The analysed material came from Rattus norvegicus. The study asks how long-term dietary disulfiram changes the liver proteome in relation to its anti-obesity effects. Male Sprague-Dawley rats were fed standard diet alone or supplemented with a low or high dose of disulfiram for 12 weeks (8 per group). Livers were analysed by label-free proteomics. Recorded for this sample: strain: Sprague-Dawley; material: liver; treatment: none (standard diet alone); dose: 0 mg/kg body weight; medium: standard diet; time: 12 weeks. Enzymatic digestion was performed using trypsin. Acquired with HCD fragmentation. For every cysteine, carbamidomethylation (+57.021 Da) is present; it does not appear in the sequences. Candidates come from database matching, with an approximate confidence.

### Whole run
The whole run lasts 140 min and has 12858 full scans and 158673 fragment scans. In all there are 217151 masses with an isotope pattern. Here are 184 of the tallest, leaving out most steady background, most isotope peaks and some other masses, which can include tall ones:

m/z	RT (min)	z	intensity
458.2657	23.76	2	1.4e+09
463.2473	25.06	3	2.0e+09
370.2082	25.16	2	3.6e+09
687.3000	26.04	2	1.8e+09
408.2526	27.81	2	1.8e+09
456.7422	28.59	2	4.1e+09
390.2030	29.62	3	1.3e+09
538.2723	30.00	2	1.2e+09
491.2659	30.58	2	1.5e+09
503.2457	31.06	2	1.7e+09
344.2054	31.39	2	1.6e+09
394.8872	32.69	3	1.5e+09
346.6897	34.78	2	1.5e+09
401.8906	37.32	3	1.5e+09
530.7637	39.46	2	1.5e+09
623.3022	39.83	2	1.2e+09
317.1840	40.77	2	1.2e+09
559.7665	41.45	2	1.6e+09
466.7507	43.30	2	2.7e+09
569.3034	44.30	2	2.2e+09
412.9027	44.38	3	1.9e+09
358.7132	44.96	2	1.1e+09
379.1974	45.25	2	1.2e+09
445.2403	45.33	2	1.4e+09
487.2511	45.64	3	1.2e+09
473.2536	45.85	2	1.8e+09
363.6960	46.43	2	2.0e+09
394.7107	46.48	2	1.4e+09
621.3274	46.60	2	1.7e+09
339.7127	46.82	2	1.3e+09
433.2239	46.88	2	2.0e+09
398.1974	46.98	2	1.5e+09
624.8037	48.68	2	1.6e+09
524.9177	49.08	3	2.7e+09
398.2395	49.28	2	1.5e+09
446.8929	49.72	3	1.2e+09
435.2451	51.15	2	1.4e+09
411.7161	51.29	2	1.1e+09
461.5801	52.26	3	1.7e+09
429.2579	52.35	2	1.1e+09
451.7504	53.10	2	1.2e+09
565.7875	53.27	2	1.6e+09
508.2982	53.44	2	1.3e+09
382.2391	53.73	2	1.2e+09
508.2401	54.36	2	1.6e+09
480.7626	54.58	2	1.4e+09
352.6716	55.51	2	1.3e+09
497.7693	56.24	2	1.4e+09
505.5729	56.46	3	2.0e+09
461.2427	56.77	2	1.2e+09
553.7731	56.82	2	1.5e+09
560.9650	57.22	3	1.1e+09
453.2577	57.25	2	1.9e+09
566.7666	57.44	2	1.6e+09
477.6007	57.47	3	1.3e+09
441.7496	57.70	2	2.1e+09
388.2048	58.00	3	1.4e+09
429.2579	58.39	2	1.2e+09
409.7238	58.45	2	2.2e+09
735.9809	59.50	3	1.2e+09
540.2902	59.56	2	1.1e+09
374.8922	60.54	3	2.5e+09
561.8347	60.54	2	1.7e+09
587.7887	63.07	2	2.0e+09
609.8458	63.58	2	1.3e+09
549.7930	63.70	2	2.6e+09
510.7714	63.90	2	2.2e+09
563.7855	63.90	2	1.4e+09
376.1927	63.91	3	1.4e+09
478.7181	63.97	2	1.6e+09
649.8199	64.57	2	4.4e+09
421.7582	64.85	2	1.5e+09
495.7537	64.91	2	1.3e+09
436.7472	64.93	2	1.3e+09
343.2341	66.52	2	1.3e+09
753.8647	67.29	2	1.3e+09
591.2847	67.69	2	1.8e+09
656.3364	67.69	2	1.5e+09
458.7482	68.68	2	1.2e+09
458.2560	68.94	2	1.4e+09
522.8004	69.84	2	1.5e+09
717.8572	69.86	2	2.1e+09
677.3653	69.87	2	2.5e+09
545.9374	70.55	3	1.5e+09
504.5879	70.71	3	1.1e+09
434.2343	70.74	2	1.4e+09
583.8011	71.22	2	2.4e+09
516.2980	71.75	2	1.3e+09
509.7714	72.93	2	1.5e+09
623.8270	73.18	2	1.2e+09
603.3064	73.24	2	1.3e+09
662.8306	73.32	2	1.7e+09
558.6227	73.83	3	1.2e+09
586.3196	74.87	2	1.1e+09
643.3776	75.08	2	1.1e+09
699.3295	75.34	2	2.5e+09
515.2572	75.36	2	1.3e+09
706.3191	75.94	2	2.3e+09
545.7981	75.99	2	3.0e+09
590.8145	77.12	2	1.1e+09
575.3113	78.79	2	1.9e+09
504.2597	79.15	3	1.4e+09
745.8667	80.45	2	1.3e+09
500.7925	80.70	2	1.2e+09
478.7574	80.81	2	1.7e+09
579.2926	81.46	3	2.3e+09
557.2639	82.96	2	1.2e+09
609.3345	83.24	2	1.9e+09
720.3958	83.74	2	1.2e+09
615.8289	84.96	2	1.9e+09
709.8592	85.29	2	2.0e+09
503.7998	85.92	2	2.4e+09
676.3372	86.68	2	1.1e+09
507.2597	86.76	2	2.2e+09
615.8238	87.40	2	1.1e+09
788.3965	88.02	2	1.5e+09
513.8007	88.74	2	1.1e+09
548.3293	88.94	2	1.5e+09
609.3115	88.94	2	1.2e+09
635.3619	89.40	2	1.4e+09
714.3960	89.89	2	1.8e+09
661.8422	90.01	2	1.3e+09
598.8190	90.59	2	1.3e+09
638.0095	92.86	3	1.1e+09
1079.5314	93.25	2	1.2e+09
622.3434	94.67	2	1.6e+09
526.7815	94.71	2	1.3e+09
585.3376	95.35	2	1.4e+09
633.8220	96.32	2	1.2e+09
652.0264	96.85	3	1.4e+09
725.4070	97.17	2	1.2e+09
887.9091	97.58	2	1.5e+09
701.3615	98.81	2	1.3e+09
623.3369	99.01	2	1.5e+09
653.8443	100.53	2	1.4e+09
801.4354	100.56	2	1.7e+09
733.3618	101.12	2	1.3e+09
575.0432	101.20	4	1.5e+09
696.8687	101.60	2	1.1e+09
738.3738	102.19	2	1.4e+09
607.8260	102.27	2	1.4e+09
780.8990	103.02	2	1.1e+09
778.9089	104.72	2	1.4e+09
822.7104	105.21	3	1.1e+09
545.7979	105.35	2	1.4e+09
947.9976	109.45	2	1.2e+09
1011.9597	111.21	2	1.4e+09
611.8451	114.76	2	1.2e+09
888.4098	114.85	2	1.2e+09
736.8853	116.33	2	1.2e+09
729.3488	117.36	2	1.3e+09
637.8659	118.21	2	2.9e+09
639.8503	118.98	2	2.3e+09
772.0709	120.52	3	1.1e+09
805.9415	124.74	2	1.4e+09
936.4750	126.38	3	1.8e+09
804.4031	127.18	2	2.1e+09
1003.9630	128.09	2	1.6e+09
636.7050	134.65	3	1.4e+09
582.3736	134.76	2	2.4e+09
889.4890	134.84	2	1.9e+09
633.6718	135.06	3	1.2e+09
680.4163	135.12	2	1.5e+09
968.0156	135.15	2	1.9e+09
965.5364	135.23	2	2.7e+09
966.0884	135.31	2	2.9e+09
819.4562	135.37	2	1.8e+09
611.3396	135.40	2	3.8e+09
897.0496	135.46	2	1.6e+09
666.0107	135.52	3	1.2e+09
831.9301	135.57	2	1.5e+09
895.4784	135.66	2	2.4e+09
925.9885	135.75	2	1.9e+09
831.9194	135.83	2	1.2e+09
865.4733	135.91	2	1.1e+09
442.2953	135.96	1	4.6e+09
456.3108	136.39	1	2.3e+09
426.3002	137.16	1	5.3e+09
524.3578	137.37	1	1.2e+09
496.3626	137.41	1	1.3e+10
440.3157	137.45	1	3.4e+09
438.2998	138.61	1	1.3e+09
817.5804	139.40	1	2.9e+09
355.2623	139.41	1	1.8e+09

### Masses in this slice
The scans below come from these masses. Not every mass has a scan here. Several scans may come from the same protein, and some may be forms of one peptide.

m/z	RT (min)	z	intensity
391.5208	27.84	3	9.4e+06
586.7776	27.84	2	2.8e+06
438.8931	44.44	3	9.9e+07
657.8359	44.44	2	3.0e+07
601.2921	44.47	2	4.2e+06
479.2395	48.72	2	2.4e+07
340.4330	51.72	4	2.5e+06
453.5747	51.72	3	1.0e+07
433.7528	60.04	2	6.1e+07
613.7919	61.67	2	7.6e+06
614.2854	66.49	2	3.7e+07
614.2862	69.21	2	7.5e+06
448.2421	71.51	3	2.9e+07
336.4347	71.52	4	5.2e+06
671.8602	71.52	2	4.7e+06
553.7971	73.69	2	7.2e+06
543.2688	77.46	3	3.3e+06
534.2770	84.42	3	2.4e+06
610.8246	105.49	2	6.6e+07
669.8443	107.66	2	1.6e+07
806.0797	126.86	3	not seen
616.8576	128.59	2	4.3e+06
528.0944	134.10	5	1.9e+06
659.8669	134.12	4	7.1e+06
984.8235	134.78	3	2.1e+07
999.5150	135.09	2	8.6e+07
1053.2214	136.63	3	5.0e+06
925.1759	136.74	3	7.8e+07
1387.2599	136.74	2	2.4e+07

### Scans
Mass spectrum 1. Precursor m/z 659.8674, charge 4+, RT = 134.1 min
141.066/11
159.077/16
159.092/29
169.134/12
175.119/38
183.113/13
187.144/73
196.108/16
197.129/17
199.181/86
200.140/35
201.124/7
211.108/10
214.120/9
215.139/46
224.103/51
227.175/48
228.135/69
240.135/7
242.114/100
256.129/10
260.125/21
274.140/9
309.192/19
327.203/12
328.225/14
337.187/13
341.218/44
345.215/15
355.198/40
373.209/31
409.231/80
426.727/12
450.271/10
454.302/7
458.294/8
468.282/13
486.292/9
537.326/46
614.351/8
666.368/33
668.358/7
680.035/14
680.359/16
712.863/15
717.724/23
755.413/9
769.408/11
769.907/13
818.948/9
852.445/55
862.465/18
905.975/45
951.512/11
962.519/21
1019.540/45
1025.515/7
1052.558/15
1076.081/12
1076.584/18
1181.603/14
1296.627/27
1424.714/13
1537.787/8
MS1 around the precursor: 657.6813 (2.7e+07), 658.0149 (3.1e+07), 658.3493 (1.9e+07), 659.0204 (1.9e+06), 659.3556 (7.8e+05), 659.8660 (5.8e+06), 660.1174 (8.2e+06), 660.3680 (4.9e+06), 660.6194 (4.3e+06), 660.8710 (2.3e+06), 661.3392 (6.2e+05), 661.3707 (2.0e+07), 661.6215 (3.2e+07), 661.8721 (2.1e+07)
Rank 1: GTTLIINLSSVLKDETVWEKPHR [99%]
What each peak is: 141.066: b2-H2O, 159.077: b2, 159.092: immonium W, 175.119: y1, 183.113: int. LS-H2O, 187.144: int. TL-CO, 197.129: int. TL-H2O, 199.181: int. LI-CO, 200.140: int. IN-CO, 201.124: int. LS, 215.139: int. TL, 227.175: int. LI, 228.135: int. IN, 242.114: b3-H2O, 256.129: int. SSV-H2O, 260.125: b3, 274.140: int. SSV, 328.225: int. TLI, 341.218: int. IIN, 345.215: a4, 355.198: b4-H2O, 373.209: b4, 409.231: y3, 426.727: y6²⁺, 454.302: int. LIIN, 458.294: a5, 468.282: b5-H2O, 486.292: b5, 537.326: y4, 666.368: y5, 680.035: y17³⁺, 712.863: y11²⁺, 717.724: y18³⁺, 755.413: y19³⁺, 769.408: y12²⁺, 769.907: y12²⁺ M+1, 818.948: y13²⁺, 852.445: y6, 862.465: y14²⁺, 905.975: y15²⁺, 951.512: y7, 962.519: y16²⁺, 1019.540: y17²⁺, 1052.558: y8, 1076.081: y18²⁺, 1076.584: y18²⁺ M+1, 1181.603: y9, 1296.627: y10, 1424.714: y11

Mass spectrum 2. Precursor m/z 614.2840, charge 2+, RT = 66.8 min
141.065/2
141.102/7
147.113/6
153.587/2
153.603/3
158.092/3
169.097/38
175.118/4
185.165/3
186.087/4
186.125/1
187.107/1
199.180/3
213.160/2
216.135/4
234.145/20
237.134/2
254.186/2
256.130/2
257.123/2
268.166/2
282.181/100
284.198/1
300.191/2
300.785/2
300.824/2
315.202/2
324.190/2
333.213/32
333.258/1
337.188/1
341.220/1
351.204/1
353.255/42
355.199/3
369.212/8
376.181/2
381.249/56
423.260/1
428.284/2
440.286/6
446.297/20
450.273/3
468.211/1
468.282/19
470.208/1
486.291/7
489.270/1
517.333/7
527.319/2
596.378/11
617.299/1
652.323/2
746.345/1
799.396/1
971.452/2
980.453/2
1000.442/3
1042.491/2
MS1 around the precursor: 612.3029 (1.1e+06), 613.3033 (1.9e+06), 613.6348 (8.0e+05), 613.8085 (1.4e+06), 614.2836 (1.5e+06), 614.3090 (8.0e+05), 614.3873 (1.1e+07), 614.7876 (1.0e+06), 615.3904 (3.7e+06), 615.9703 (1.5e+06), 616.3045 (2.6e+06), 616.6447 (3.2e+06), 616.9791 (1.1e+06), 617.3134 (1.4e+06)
Rank 1: NAAGN(+0.98)FYINDK [70%]
What each peak is: 147.113: y1, 158.092: a2, 186.087: b2, 257.123: b3, 376.181: y3, 489.270: y4, 652.323: y5, 799.396: y6, 971.452: y8, 1042.491: y9

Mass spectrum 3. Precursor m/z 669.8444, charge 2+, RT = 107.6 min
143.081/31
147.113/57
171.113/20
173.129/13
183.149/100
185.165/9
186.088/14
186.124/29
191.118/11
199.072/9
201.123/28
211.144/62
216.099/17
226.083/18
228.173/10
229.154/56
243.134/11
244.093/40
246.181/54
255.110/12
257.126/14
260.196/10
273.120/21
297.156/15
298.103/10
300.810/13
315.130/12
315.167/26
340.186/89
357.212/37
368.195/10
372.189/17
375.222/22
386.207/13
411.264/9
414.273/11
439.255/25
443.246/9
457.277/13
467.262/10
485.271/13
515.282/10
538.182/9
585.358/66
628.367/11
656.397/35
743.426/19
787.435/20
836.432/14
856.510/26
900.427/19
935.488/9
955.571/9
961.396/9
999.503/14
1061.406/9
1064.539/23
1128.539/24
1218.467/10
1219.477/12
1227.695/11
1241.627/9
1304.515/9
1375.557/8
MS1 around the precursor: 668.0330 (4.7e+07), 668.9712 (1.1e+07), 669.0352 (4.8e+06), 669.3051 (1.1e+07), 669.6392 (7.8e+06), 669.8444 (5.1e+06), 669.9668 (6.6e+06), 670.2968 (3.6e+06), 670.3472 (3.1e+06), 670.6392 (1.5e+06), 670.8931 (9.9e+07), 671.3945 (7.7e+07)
Rank 1: PLEVFM(+15.99)CSVLK [99%]
What each peak is: 147.113: y1, 183.149: a2, 211.144: b2, 260.196: y2, 340.186: b3, 439.255: b4, 836.432: y7-CH4SO, 900.427: y7, 999.503: y8, 1064.539: y9-CH4SO, 1128.539: y9, 1241.627: y10

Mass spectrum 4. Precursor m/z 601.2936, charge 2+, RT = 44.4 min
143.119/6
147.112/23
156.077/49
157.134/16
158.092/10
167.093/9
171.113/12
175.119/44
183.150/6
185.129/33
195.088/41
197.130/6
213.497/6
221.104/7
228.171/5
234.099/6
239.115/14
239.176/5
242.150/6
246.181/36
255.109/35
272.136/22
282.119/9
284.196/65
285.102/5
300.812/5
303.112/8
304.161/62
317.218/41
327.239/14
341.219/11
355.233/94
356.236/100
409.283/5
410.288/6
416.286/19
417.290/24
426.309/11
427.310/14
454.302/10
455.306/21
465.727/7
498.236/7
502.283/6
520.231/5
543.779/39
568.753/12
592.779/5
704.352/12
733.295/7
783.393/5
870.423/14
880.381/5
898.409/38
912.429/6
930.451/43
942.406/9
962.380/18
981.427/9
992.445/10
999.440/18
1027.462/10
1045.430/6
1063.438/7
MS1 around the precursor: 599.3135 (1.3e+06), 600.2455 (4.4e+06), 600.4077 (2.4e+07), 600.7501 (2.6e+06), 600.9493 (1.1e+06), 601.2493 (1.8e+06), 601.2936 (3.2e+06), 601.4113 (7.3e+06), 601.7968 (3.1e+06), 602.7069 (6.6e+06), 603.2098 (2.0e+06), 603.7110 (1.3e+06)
Rank 1: DRPEAISEER [99%]
What each peak is: 158.092: y1-NH3, 175.119: y1, 255.109: b2-NH3, 272.136: b2, 304.161: y2, 465.727: y8²⁺, 498.236: b4, 520.231: y4, 543.779: y9²⁺, 592.779: parent-NH3²⁺, 704.352: y6, 898.409: b8, 912.429: y8-H2O, 930.451: y8, 1027.462: b9

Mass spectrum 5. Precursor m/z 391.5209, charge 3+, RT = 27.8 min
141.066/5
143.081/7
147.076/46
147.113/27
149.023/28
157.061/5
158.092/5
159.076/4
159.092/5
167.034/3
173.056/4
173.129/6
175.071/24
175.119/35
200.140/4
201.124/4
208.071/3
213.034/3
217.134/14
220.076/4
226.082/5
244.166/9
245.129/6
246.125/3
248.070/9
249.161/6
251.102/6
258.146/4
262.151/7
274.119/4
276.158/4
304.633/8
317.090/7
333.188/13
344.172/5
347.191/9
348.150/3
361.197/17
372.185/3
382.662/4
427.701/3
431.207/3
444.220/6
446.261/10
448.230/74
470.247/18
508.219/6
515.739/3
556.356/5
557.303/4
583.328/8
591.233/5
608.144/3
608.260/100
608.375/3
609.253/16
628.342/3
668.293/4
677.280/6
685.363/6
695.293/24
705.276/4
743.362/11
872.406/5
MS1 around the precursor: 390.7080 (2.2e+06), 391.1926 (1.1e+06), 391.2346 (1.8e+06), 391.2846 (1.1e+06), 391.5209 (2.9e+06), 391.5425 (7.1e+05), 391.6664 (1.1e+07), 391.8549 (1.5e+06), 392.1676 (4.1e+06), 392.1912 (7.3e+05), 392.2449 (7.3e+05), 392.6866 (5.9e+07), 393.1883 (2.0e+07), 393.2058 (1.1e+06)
Rank 1: AAGTECLHASR [99%]
What each peak is: 143.081: b2, 158.092: y1-NH3, 175.119: y1, 262.151: y2, 333.188: y3, 372.185: y6²⁺, 427.701: y7-H2O²⁺, 470.247: y4, 515.739: y9²⁺, 583.328: y5, 743.362: y6, 872.406: y7

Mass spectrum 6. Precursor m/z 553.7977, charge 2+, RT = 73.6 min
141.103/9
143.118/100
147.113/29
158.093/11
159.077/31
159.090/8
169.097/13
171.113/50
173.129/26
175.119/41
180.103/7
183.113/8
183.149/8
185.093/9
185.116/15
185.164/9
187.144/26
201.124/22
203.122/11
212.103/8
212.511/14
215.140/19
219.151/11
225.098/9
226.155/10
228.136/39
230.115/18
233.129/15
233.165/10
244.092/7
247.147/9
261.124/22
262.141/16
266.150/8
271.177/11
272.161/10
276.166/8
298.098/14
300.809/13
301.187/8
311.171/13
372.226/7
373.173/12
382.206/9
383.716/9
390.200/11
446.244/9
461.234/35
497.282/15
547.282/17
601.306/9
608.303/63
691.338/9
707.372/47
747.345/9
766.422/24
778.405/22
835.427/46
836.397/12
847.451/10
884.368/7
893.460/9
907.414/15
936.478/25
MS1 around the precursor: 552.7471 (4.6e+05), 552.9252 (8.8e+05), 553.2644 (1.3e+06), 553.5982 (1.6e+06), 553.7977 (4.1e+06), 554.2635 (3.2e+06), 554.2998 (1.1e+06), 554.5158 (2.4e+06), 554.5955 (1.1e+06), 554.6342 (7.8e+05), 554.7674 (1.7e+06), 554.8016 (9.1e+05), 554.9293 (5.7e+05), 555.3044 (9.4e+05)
Rank 1: GLTGAVFAQDK [99%]
What each peak is: 143.118: a2, 147.113: y1, 159.077: int. TG, 171.113: b2, 187.144: int. LT-CO, 212.103: int. TGA-H2O, 215.140: int. LT, 228.136: int. GAV, 230.115: int. TGA, 244.092: int. QD, 262.141: y2, 272.161: b3, 311.171: b4-H2O, 373.173: y3-NH3, 382.206: b5-H2O, 390.200: y3, 461.234: y4, 608.303: y5, 707.372: y6, 778.405: y7, 835.427: y8, 936.478: y9

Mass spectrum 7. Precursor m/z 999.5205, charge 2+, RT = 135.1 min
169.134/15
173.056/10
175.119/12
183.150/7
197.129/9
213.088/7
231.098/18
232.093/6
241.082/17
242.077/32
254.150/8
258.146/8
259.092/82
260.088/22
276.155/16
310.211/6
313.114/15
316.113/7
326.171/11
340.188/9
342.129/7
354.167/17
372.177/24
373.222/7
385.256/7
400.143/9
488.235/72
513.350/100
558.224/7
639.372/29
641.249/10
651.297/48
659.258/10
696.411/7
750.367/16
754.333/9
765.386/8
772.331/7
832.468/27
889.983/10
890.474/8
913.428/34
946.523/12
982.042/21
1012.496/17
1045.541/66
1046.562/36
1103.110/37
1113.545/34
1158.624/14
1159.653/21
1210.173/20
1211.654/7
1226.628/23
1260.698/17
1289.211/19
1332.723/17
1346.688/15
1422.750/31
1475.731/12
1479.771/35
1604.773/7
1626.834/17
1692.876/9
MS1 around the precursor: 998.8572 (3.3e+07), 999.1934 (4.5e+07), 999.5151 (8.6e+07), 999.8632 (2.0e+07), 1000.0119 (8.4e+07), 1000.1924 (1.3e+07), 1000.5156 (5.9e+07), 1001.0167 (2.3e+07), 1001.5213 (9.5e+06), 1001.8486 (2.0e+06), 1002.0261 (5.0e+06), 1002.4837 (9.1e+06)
Rank 1: EEIFGPVLTVYVYPDEK [90%]
What each peak is: 231.098: a2, 241.082: b2-H2O, 254.150: int. GPV, 258.146: y2-H2O, 259.092: b2, 276.155: y2, 310.211: int. PVL, 342.129: int. PDE, 354.167: b3-H2O, 372.177: b3, 488.235: y4, 651.297: y5, 750.367: y6, 913.428: y7, 1012.496: y8, 1113.545: y9, 1226.628: y10, 1422.750: y12, 1479.771: y13, 1626.834: y14

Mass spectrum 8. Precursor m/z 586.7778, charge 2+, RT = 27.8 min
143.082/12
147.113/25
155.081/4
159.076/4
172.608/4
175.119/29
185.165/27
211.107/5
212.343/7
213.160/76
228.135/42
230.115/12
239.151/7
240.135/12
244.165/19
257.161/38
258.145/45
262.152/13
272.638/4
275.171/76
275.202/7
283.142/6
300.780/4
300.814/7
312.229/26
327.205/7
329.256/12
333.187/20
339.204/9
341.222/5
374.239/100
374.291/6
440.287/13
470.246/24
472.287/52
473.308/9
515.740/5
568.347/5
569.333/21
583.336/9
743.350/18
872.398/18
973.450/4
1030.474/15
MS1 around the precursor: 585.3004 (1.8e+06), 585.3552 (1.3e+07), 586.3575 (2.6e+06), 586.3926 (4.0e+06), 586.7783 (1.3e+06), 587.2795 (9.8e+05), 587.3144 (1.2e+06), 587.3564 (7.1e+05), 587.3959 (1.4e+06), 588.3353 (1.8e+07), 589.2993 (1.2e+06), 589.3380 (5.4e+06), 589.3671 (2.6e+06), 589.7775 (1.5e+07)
The same neutral mass as scan 5, in a different charge state and at about the same time. The peaks in common include that scan's b2, y1, y2, y3, y4, y5, y7 and y9²⁺.
Rank 1: AAGTECLHASR [99%]
What each peak is: 143.082: b2, 175.119: y1, 230.115: int. AGT, 262.152: y2, 283.142: b4-H2O, 333.187: y3, 470.246: y4, 515.740: y9²⁺, 583.336: y5, 872.398: y7, 973.450: y8, 1030.474: y9

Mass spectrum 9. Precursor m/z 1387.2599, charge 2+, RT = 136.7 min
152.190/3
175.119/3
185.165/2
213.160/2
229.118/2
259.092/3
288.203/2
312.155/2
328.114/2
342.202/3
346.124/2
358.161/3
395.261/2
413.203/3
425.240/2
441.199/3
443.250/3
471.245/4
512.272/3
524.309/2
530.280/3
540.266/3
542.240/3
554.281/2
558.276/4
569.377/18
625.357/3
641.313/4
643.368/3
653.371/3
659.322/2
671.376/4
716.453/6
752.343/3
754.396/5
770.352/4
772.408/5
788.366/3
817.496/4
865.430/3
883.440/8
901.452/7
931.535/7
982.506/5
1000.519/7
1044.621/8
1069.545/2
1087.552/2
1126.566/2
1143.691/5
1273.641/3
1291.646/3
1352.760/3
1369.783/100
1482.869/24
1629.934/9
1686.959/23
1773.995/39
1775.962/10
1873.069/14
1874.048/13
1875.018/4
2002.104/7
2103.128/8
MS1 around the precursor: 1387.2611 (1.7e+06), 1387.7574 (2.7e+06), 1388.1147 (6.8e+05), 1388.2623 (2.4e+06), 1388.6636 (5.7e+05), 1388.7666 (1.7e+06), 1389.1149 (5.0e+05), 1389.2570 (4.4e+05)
Rank 1: LVEESLTEVSGFIPEVLNTFPALLR [98%]
What each peak is: 175.119: y1, 185.165: a2, 213.160: b2, 229.118: int. VE, 259.092: int. EE, 288.203: y2, 328.114: int. EES-H2O, 342.202: b3, 346.124: int. EES, 358.161: int. VEE, 443.250: a4, 471.245: b4, 530.280: a5, 540.266: b5-H2O, 558.276: b5, 569.377: y5, 754.396: b7-H2O, 772.408: b7, 817.496: y7, 883.440: b8-H2O, 901.452: b8, 931.535: y8, 982.506: b9-H2O, 1000.519: b9, 1044.621: y9, 1069.545: b10-H2O, 1087.552: b10, 1126.566: b11-H2O, 1143.691: y10, 1273.641: b12-H2O, 1291.646: b12, 1352.760: y12-NH3, 1369.783: y12, 1482.869: y13, 1629.934: y14, 1686.959: y15, 1773.995: y16, 1873.069: y17, 2002.104: y18

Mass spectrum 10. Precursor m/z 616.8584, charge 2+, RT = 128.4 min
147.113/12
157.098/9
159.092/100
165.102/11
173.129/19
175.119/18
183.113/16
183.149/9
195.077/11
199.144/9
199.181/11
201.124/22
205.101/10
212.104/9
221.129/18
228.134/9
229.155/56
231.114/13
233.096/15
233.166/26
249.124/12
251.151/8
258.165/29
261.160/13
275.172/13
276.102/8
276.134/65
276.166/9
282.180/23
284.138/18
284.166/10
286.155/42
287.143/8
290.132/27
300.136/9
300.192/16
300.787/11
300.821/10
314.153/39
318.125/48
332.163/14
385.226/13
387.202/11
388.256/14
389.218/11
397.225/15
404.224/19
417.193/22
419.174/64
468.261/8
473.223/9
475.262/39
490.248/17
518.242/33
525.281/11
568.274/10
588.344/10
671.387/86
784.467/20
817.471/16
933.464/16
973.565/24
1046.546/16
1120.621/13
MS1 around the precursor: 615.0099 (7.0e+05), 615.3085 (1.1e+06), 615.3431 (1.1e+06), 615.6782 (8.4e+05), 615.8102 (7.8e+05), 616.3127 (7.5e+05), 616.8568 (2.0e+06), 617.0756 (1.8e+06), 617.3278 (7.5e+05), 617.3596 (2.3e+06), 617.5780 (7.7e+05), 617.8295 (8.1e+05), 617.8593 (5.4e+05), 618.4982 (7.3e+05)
Rank 1: ISTFIPWIQK [99%]
What each peak is: 147.113: y1, 159.092: immonium W, 173.129: a2, 183.113: b2-H2O, 201.124: b2, 275.172: y2, 388.256: y3, 397.225: int. IPW, 525.281: int. PWIQ, 671.387: y5, 784.467: y6

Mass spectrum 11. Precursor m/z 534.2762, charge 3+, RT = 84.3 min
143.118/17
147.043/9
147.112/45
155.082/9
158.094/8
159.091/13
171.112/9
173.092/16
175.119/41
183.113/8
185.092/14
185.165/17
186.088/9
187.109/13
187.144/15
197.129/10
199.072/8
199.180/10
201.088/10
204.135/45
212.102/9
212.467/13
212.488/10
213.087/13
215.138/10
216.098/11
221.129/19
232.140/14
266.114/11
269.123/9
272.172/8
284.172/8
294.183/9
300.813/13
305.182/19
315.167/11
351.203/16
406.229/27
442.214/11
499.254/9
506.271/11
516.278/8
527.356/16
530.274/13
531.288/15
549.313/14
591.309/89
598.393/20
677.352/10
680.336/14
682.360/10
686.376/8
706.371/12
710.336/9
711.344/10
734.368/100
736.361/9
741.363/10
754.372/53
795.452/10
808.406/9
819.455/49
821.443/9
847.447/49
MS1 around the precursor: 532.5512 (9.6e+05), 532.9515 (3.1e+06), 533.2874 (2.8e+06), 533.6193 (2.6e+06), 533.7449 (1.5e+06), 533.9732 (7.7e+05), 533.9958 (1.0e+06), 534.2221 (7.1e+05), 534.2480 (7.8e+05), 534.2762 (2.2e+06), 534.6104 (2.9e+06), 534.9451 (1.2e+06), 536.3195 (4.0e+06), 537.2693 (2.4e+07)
Rank 1: LREMFGLYGQTTGK [99%]
What each peak is: 143.118: int. GL-CO, 147.112: y1, 158.094: int. GQ-CO, 171.112: int. GL, 186.088: int. GQ, 187.109: y2-NH3, 204.135: y2, 305.182: y3, 406.229: y4, 516.278: y5-H2O, 530.274: b4, 591.309: y6, 706.371: a6, 734.368: b6, 736.361: y7-H2O, 754.372: y7, 819.455: a7, 847.447: b7

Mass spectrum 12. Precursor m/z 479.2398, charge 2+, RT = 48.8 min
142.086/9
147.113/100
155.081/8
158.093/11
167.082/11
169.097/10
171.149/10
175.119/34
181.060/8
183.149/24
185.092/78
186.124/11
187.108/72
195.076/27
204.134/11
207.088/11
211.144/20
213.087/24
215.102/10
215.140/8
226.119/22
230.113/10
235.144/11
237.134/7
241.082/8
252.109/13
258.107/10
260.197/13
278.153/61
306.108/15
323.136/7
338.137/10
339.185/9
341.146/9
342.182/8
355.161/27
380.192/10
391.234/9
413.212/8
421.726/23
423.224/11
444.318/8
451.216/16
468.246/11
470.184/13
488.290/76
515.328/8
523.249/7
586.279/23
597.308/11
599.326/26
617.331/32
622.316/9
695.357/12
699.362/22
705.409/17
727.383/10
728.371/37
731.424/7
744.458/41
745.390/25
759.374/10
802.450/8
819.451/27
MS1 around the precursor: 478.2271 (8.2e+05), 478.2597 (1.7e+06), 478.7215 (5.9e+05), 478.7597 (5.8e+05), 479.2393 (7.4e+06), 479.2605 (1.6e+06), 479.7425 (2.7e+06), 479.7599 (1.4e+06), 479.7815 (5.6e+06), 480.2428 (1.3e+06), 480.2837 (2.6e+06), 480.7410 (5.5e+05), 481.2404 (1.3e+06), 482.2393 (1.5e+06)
Rank 1: DPQEPIMK [99%]
What each peak is: 147.113: y1, 183.149: int. PI-CO, 185.092: a2, 195.076: b2-H2O, 211.144: int. PI, 213.087: b2, 226.119: int. PQ, 230.113: int. QE-CO, 258.107: int. QE, 278.153: y2, 323.136: b3-H2O, 341.146: b3, 342.182: int. PIM, 355.161: int. PQE, 391.234: y3, 413.212: y7-NH3²⁺, 421.726: y7²⁺, 468.246: int. QEPI, 470.184: b4, 488.290: y4, 599.326: y5-H2O, 617.331: y5, 727.383: y6-H2O, 728.371: y6-NH3, 745.390: y6

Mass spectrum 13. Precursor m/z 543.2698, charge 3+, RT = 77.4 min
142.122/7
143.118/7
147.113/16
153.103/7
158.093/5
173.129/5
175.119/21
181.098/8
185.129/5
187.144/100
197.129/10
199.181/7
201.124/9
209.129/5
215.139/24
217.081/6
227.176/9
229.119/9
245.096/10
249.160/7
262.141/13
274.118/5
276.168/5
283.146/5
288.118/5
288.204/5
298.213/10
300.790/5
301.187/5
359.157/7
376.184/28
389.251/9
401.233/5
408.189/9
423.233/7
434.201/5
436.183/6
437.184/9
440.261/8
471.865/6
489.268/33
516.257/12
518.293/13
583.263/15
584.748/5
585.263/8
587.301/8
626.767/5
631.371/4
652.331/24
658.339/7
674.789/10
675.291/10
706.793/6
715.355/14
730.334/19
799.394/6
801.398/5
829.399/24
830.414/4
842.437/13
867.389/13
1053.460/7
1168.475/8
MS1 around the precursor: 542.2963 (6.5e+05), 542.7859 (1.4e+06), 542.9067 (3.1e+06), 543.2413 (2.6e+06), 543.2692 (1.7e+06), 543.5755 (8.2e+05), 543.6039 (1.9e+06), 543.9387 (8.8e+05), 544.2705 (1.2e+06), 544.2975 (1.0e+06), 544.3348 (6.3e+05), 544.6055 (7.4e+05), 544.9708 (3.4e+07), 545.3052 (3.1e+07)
Rank 1: MLRN(+0.98)AAGNFYINDK [98%]
What each peak is: 147.113: y1, 201.124: b3²⁺, 262.141: y2, 359.157: y3-NH3, 376.184: y3, 401.233: b3, 489.268: y4, 516.257: b4, 587.301: b5, 652.331: y5, 658.339: b6, 715.355: b7, 799.394: y6, 829.399: b8

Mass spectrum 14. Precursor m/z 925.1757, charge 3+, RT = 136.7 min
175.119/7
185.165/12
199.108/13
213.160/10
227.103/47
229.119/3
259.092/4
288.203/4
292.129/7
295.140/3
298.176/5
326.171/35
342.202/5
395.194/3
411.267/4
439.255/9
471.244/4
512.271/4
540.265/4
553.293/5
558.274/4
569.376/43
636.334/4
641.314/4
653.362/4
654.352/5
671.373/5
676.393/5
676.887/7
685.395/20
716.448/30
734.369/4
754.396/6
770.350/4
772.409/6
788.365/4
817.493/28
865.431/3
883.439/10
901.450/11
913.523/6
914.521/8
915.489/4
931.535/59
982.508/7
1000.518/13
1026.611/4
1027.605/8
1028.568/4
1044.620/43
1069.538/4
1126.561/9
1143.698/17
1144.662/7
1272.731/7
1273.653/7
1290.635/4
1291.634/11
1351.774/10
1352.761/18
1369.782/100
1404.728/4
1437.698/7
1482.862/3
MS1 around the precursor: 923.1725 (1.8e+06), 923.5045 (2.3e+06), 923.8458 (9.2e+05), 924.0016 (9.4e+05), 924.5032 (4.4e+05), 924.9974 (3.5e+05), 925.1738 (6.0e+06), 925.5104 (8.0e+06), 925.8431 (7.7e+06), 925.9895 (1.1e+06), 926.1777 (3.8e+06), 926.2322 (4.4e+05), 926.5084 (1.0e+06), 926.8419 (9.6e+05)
The same neutral mass as scan 9, at another charge and at about the same time. Recurring here: scan 9's y2, y5, y7, y8, y9, y10, y12 and y13.
Rank 1: LVEESLTEVSGFIPEVLNTFPALLR [99%]
What each peak is: 175.119: y1, 185.165: a2, 199.108: int. PE-CO, 213.160: b2, 227.103: int. PE, 229.119: int. VE, 259.092: int. EE, 288.203: y2, 292.129: int. SGF, 326.171: int. PEV, 342.202: b3, 439.255: int. IPEV, 471.244: b4, 540.265: b5-H2O, 558.274: b5, 569.376: y5, 676.393: y12-H2O²⁺, 676.887: y12-NH3²⁺, 685.395: y12²⁺, 716.448: y6, 754.396: b7-H2O, 772.409: b7, 817.493: y7, 883.439: b8-H2O, 901.450: b8, 913.523: y8-H2O, 931.535: y8, 982.508: b9-H2O, 1000.518: b9, 1026.611: y9-H2O, 1044.620: y9, 1069.538: b10-H2O, 1126.561: b11-H2O, 1143.698: y10, 1272.731: y11, 1291.634: b12, 1351.774: y12-H2O, 1352.761: y12-NH3, 1369.782: y12, 1404.728: b13, 1482.862: y13

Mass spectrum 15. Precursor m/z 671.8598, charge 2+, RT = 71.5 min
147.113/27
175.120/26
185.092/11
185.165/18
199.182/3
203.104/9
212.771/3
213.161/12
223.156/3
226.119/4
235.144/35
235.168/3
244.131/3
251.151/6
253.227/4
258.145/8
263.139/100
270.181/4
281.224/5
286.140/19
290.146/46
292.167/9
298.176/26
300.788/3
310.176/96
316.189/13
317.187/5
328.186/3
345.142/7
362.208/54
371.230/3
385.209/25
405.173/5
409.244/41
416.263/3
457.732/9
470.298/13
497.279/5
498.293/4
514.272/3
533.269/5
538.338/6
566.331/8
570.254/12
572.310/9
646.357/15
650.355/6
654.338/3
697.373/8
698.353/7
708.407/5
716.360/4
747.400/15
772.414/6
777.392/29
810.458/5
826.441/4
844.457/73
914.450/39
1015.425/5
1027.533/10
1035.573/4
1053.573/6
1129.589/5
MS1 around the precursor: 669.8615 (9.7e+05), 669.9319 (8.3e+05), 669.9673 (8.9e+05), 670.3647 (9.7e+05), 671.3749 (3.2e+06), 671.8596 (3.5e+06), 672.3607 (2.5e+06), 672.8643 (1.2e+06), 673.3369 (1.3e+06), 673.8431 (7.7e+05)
Rank 1: TTLLHMLKDDR [99%]
What each peak is: 175.120: y1, 185.092: b2-H2O, 203.104: b2, 290.146: y2, 298.176: b3-H2O, 316.189: b3, 405.173: y3, 457.732: y7²⁺, 514.272: y8²⁺, 533.269: y4, 538.338: a5, 566.331: b5, 646.357: y5, 697.373: b6, 777.392: y6, 810.458: b7, 914.450: y7, 1027.533: y8, 1035.573: b9-H2O, 1053.573: b9
Apparently also in the isolation window: VLDGIPPPYDKK [z=2] - 147.113: y1, 213.161: b2, 328.186: b3, 385.209: b4, 498.293: b5, 650.355: y5, 747.400: y6, 844.457: y7, 1129.589: y10

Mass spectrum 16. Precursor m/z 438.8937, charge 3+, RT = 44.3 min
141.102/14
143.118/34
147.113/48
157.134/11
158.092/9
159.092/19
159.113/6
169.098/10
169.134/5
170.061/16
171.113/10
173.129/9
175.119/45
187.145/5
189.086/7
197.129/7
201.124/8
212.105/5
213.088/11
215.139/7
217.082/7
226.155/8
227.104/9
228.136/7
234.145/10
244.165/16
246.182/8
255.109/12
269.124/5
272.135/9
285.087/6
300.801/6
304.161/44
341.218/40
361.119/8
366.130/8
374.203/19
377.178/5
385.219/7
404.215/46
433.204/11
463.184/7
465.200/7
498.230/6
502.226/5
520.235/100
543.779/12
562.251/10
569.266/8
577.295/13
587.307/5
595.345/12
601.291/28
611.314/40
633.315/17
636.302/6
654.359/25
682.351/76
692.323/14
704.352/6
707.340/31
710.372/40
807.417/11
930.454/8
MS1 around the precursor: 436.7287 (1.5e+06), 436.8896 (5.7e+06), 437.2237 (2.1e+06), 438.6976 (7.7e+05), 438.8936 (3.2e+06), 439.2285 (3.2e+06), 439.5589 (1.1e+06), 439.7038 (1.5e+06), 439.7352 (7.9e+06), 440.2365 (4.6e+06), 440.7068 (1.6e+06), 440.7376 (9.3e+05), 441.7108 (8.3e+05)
Relative to scan 4, this peptide measures about 113.09 Da heavier. The two peak together, so the shorter may have broken off the longer in the ion source. The peaks in common include scan 4's y1, y2, y4, y6, y8 and y9²⁺. Shifted by that mass: scan 4's b2 to 385.219 (b3 here), b4 to 611.314 (b5 here).
Rank 1: IDRPEAISEER [99%]
What each peak is: 158.092: y1-NH3, 175.119: y1, 201.124: a2, 304.161: y2, 385.219: b3, 433.204: y3, 498.230: int. DRPE, 502.226: y4-H2O, 520.235: y4, 543.779: y9²⁺, 601.291: y10²⁺, 611.314: b5, 633.315: y5, 654.359: a6, 682.351: b6, 704.352: y6, 930.454: y8

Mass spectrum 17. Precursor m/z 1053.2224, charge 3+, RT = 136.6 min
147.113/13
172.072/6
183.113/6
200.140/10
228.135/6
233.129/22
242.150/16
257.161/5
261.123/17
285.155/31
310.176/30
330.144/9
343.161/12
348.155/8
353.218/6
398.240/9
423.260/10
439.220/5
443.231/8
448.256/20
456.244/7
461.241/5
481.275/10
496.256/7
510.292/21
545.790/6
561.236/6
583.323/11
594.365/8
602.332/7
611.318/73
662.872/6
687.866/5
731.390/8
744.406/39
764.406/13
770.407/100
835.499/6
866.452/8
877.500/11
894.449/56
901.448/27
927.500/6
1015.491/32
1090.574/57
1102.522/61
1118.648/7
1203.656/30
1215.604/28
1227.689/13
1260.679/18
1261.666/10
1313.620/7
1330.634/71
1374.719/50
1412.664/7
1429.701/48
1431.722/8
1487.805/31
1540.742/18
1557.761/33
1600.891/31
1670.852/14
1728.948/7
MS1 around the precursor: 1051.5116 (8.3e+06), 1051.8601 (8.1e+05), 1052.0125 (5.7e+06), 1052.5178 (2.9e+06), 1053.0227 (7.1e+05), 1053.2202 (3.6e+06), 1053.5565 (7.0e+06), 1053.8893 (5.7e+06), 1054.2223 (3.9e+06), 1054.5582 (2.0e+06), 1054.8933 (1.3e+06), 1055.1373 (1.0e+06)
Rank 1: YPPGPVPWPVLGNLLQVDLSNMPYSLYK [55%] / PYPGPVPWPVLGNLLQVDLSNMPYSLYK [45%]
What each peak is for the first candidate: 147.113: y1, 172.072: int. GN, 200.140: int. NL-CO, 228.135: int. NL, 233.129: a2, 242.150: int. LQ, 261.123: b2, 285.155: int. LGN, 310.176: y2, 330.144: int. PYS-H2O, 343.161: int. QVD, 348.155: int. PYS, 398.240: int. LGNL, 423.260: y3, 448.256: int. PPGPV, 456.244: int. LQVD, 461.241: int. PYSL, 481.275: int. PVLGN, 510.292: y4, 583.323: a6, 594.365: int. PVLGNL, 611.318: b6, 770.407: y6, 866.452: a8, 894.449: b8, 901.448: y7, 1015.491: y8, 1090.574: b10, 1102.522: y9, 1203.656: b11, 1215.604: y10, 1260.679: b12, 1330.634: y11, 1374.719: b13, 1412.664: y12-NH3, 1429.701: y12, 1487.805: b14, 1540.742: y13-NH3, 1557.761: y13, 1600.891: b15, 1670.852: y14, 1728.948: b16

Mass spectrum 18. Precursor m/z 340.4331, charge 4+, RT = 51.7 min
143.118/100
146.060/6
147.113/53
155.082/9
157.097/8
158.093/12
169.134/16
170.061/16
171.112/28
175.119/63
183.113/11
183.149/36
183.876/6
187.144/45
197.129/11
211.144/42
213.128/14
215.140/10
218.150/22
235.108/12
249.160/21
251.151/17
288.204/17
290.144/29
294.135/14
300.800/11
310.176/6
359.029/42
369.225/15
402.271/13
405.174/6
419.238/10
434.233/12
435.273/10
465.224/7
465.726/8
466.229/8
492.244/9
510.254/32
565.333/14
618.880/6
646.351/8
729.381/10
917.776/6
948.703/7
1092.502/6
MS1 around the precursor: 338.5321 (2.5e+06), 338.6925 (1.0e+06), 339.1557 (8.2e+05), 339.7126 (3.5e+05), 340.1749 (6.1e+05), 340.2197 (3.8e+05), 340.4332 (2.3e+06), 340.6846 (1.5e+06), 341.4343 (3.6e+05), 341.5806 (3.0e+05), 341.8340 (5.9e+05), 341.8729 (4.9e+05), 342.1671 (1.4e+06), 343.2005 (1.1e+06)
Relative to scan 15, the neutral mass is about 16.00 Da heavier. Shared peaks include that scan's y1, y2, y3 and y5. Shifted by that mass, divided by the ion's charge: scan 15's y7²⁺ to 465.726.
Rank 1: TTLLHM(+15.99)LKDDR [90%]
What each peak is: 158.093: y1-NH3, 175.119: y1, 290.144: y2, 405.174: y3, 465.726: y7²⁺, 466.229: y7²⁺ M+1, 646.351: y5

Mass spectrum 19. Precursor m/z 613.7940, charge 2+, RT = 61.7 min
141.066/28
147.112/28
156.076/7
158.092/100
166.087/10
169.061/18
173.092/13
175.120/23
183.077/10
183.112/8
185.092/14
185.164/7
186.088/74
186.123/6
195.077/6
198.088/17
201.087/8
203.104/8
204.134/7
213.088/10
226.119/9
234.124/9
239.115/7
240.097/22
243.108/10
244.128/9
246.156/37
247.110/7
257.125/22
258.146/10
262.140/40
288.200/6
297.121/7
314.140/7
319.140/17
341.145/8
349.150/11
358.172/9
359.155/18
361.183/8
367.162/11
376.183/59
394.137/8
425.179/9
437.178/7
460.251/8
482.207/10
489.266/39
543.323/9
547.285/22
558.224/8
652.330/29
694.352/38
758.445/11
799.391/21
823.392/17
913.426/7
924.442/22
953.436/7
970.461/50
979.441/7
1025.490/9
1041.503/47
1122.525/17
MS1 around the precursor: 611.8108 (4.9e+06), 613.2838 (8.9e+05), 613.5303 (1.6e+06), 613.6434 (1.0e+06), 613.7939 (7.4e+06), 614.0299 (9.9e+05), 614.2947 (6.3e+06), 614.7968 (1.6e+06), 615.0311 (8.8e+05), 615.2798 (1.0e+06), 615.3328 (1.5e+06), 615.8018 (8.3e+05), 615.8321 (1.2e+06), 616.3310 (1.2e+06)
Against scan 13, the neutral mass is about 401.21 Da lighter. The peaks in common include scan 13's y1, y2, y3, y4, y5 and y6. Shifted by that mass: scan 13's b5 to 186.088 (b2 here), b6 to 257.125 (b3 here).
Rank 1: NAAGNFYINDK [99%]
What each peak is: 147.112: y1, 158.092: a2, 169.061: b2-NH3, 186.088: b2, 239.115: b3-H2O, 240.097: b3-NH3, 243.108: int. AGN, 244.128: y2-H2O, 257.125: b3, 262.140: y2, 297.121: b4-NH3, 319.140: int. GNF, 358.172: y3-H2O, 359.155: y3-NH3, 376.183: y3, 425.179: int. NFY, 489.266: y4, 558.224: b6-NH3, 652.330: y5, 799.391: y6, 953.436: y8-NH3, 970.461: y8, 1041.503: y9

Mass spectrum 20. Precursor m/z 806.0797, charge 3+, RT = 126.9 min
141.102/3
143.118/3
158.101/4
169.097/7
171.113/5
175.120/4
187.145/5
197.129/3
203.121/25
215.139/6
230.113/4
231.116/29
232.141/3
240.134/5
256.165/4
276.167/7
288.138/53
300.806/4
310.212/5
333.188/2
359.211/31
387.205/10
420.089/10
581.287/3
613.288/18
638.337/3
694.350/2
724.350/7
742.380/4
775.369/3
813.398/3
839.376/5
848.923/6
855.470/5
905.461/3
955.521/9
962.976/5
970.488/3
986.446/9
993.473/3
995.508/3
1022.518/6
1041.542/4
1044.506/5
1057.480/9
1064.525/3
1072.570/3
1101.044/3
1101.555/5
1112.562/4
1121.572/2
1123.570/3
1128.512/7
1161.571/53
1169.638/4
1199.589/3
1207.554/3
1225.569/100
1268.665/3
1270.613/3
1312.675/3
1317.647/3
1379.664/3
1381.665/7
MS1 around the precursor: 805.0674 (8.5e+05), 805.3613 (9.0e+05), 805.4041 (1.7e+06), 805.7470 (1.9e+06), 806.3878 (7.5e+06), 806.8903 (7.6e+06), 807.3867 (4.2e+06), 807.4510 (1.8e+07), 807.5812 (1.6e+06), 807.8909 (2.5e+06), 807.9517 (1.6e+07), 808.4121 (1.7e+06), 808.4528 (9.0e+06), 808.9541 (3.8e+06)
Rank 1: no peptide assigned
Seems to contain ions of: MVGVPAAFDM(+15.99)MLTGR [z=2] - 175.120: y1, 231.116: b2, 232.141: y2, 288.138: b3, 333.188: y3, 387.205: b4, 724.350: y6, 839.376: y7, 986.446: y8, 1057.480: y9, 1128.512: y10, 1225.569: y11, 1381.665: y13

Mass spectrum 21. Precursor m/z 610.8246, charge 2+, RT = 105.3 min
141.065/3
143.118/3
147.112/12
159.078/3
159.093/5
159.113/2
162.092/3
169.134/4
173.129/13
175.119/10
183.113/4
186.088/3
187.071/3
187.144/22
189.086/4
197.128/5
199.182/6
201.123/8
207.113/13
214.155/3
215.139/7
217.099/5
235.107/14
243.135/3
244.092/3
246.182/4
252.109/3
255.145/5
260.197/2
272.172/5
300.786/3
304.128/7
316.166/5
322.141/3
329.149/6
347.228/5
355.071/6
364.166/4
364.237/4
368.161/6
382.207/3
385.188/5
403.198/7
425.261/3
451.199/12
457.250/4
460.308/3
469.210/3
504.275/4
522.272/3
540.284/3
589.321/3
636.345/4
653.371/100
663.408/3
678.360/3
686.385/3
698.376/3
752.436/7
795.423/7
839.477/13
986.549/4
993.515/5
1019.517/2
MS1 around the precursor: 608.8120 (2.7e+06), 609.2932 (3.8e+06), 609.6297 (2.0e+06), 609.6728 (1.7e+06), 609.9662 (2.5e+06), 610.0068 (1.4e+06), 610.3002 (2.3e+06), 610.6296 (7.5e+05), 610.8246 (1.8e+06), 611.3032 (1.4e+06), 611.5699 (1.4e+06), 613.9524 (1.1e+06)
Rank 1: FSFSVPVGQPR [99%]
What each peak is: 169.134: int. VP-CO, 175.119: y1, 186.088: int. GQ, 197.128: int. VP, 207.113: a2, 217.099: b2-H2O, 235.107: b2, 255.145: y2-NH3, 272.172: y2, 304.128: int. SFS-H2O, 322.141: int. SFS, 364.166: b3-H2O, 382.207: int. PVGQ, 451.199: b4-H2O, 457.250: y4, 469.210: b4, 636.345: y6-NH3, 653.371: y6, 752.436: y7, 839.477: y8, 986.549: y9

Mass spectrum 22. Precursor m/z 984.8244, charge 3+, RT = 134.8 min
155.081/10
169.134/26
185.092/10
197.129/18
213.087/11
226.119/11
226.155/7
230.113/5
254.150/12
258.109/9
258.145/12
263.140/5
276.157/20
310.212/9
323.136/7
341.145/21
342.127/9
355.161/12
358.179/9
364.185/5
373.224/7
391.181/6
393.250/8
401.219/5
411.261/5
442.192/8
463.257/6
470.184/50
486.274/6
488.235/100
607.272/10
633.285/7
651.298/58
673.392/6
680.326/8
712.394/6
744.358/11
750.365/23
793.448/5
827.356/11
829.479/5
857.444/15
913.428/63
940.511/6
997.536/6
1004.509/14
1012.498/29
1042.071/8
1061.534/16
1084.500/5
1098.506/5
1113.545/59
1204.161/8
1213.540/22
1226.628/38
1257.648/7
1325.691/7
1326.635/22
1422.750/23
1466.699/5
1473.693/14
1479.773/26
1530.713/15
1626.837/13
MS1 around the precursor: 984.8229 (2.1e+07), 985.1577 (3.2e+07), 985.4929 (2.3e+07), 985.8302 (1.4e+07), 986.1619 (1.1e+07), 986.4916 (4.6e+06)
Relative to scan 7, this peptide measures about 954.42 Da heavier. Recurring here: that scan's y6, y7, y8, y9, y10, y12, y13 and y14. Shifted by that mass: that scan's b2 to 1213.540 (b10 here).
Rank 1: DPQEPIM(+15.99)KEEIFGPVLTVYVYPDEK [99%]
What each peak is: 155.081: int. GP, 169.134: int. PV-CO, 185.092: a2, 197.129: int. PV, 213.087: b2, 226.119: int. PQ, 230.113: int. QE-CO, 254.150: int. GPV, 258.109: int. QE, 258.145: y2-H2O, 263.140: int. VY, 276.157: y2, 310.212: int. PVL, 323.136: b3-H2O, 341.145: b3, 342.127: int. PDE, 355.161: int. PQE, 358.179: int. PIM(+15.99), 364.185: int. TVY, 391.181: y3, 401.219: int. FGPV, 411.261: int. PVLT, 442.192: a4, 463.257: int. TVYV, 470.184: b4, 486.274: int. PIM(+15.99)K, 488.235: y4, 607.272: b10²⁺, 633.285: y5-H2O, 651.298: y5, 673.392: int. PVLTVY, 680.326: b6, 744.358: int. PIM(+15.99)KEE, 750.365: y6, 827.356: b7, 913.428: y7, 1012.498: y8, 1084.500: b9, 1113.545: y9, 1213.540: b10, 1226.628: y10, 1325.691: y11, 1326.635: b11, 1422.750: y12, 1473.693: b12, 1479.773: y13, 1530.713: b13, 1626.837: y14

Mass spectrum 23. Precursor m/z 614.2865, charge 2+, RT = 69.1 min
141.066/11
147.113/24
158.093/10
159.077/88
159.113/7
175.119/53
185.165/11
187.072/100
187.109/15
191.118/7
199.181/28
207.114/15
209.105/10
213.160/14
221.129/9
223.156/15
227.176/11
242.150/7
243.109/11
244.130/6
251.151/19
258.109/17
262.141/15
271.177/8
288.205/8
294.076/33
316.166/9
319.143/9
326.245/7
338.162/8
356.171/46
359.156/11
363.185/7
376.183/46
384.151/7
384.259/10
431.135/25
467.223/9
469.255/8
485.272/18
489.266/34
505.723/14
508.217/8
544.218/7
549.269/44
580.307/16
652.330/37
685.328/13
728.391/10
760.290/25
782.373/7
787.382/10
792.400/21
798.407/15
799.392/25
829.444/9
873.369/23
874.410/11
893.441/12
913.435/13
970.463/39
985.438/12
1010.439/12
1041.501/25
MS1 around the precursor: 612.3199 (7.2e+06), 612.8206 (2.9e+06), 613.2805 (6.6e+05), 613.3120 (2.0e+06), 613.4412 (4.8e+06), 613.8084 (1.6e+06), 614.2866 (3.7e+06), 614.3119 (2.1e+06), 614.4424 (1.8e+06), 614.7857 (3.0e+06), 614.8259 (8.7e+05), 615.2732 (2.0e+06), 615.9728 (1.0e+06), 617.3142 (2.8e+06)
Relative to scan 19, this peptide measures about 0.99 Da heavier. The peaks in common include scan 19's y1, y2, y3, y4, y5, y6, y8 and y9. Moved by the same mass: that scan's b2 to 187.072, b3 to 258.109.
Rank 1: N(+0.98)AAGNFYINDK [98%]
What each peak is: 147.113: y1, 159.077: a2, 187.072: b2, 243.109: int. AGN, 244.130: y2-H2O, 258.109: b3, 262.141: y2, 319.143: int. GNF, 359.156: y3-NH3, 376.183: y3, 489.266: y4, 652.330: y5, 782.373: y6-NH3, 799.392: y6, 913.435: y7, 970.463: y8, 1041.501: y9

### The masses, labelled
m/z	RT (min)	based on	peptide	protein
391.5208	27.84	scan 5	AAGTECLHASR	Agk
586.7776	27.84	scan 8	AAGTECLHASR	Agk
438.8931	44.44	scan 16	IDRPEAISEER	Sar1b
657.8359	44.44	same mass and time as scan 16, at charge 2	IDRPEAISEER	Sar1b
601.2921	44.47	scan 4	DRPEAISEER	Sar1b
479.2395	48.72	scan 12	DPQEPIMK	Aldh4a1
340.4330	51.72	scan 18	TTLLHM(+15.99)LKDDR	Sar1b
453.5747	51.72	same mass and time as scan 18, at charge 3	TTLLHM(+15.99)LKDDR	Sar1b
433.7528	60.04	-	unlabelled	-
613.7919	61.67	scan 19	NAAGNFYINDK	Aldh4a1
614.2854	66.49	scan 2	NAAGN(+0.98)FYINDK (uncertain)	Aldh4a1, if the peptide is right
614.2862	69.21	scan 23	N(+0.98)AAGNFYINDK	Aldh4a1
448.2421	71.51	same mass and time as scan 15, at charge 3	TTLLHMLKDDR	Sar1b
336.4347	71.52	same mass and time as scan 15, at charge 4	TTLLHMLKDDR	Sar1b
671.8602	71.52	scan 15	TTLLHMLKDDR	Sar1b
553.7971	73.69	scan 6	GLTGAVFAQDK	Aldh4a1
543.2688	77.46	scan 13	MLRN(+0.98)AAGNFYINDK	Aldh4a1
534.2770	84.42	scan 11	LREMFGLYGQTTGK	Sar1b
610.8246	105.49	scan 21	FSFSVPVGQPR	Cyp2d1
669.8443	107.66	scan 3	PLEVFM(+15.99)CSVLK	Sar1b
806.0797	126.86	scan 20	unlabelled	-
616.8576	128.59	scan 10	ISTFIPWIQK	Mcpt10
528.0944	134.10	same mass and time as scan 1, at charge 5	GTTLIINLSSVLKDETVWEKPHR	Cyp2d1
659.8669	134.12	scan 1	GTTLIINLSSVLKDETVWEKPHR	Cyp2d1
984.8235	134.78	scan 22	DPQEPIM(+15.99)KEEIFGPVLTVYVYPDEK	Aldh4a1
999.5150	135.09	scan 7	EEIFGPVLTVYVYPDEK	Aldh4a1
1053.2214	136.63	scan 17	YPPGPVPWPVLGNLLQVDLSNMPYSLYK (uncertain)	Cyp2d1, if the peptide is right
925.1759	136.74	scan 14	LVEESLTEVSGFIPEVLNTFPALLR	Cyp2d1
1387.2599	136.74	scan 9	LVEESLTEVSGFIPEVLNTFPALLR	Cyp2d1

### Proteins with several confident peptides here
- Scans 1, 9, 14 and 21: 3 peptides of Cytochrome P450 2D1 (Cyp2d1, P10633). These scans cover residues 211-235, 395-417 and 467-477 of its 504 residues. Scan 17 may belong here too.
- Scans 3, 4, 11, 15, 16 and 18: 5 peptides of Small COPII coat GTPase SAR1B (Sar1b, Q5HZY2). These scans cover residues 39-49, 136-160 and 172-182 of its 198 residues.
- Scans 6, 7, 12, 13, 19, 22 and 23: 6 peptides of Delta-1-pyrroline-5-carboxylate dehydrogenase, mitochondrial (Aldh4a1, P0C2X9). These scans cover residues 437-461, 476-486 and 495-508 of its 563 residues. Scan 2 may belong here too.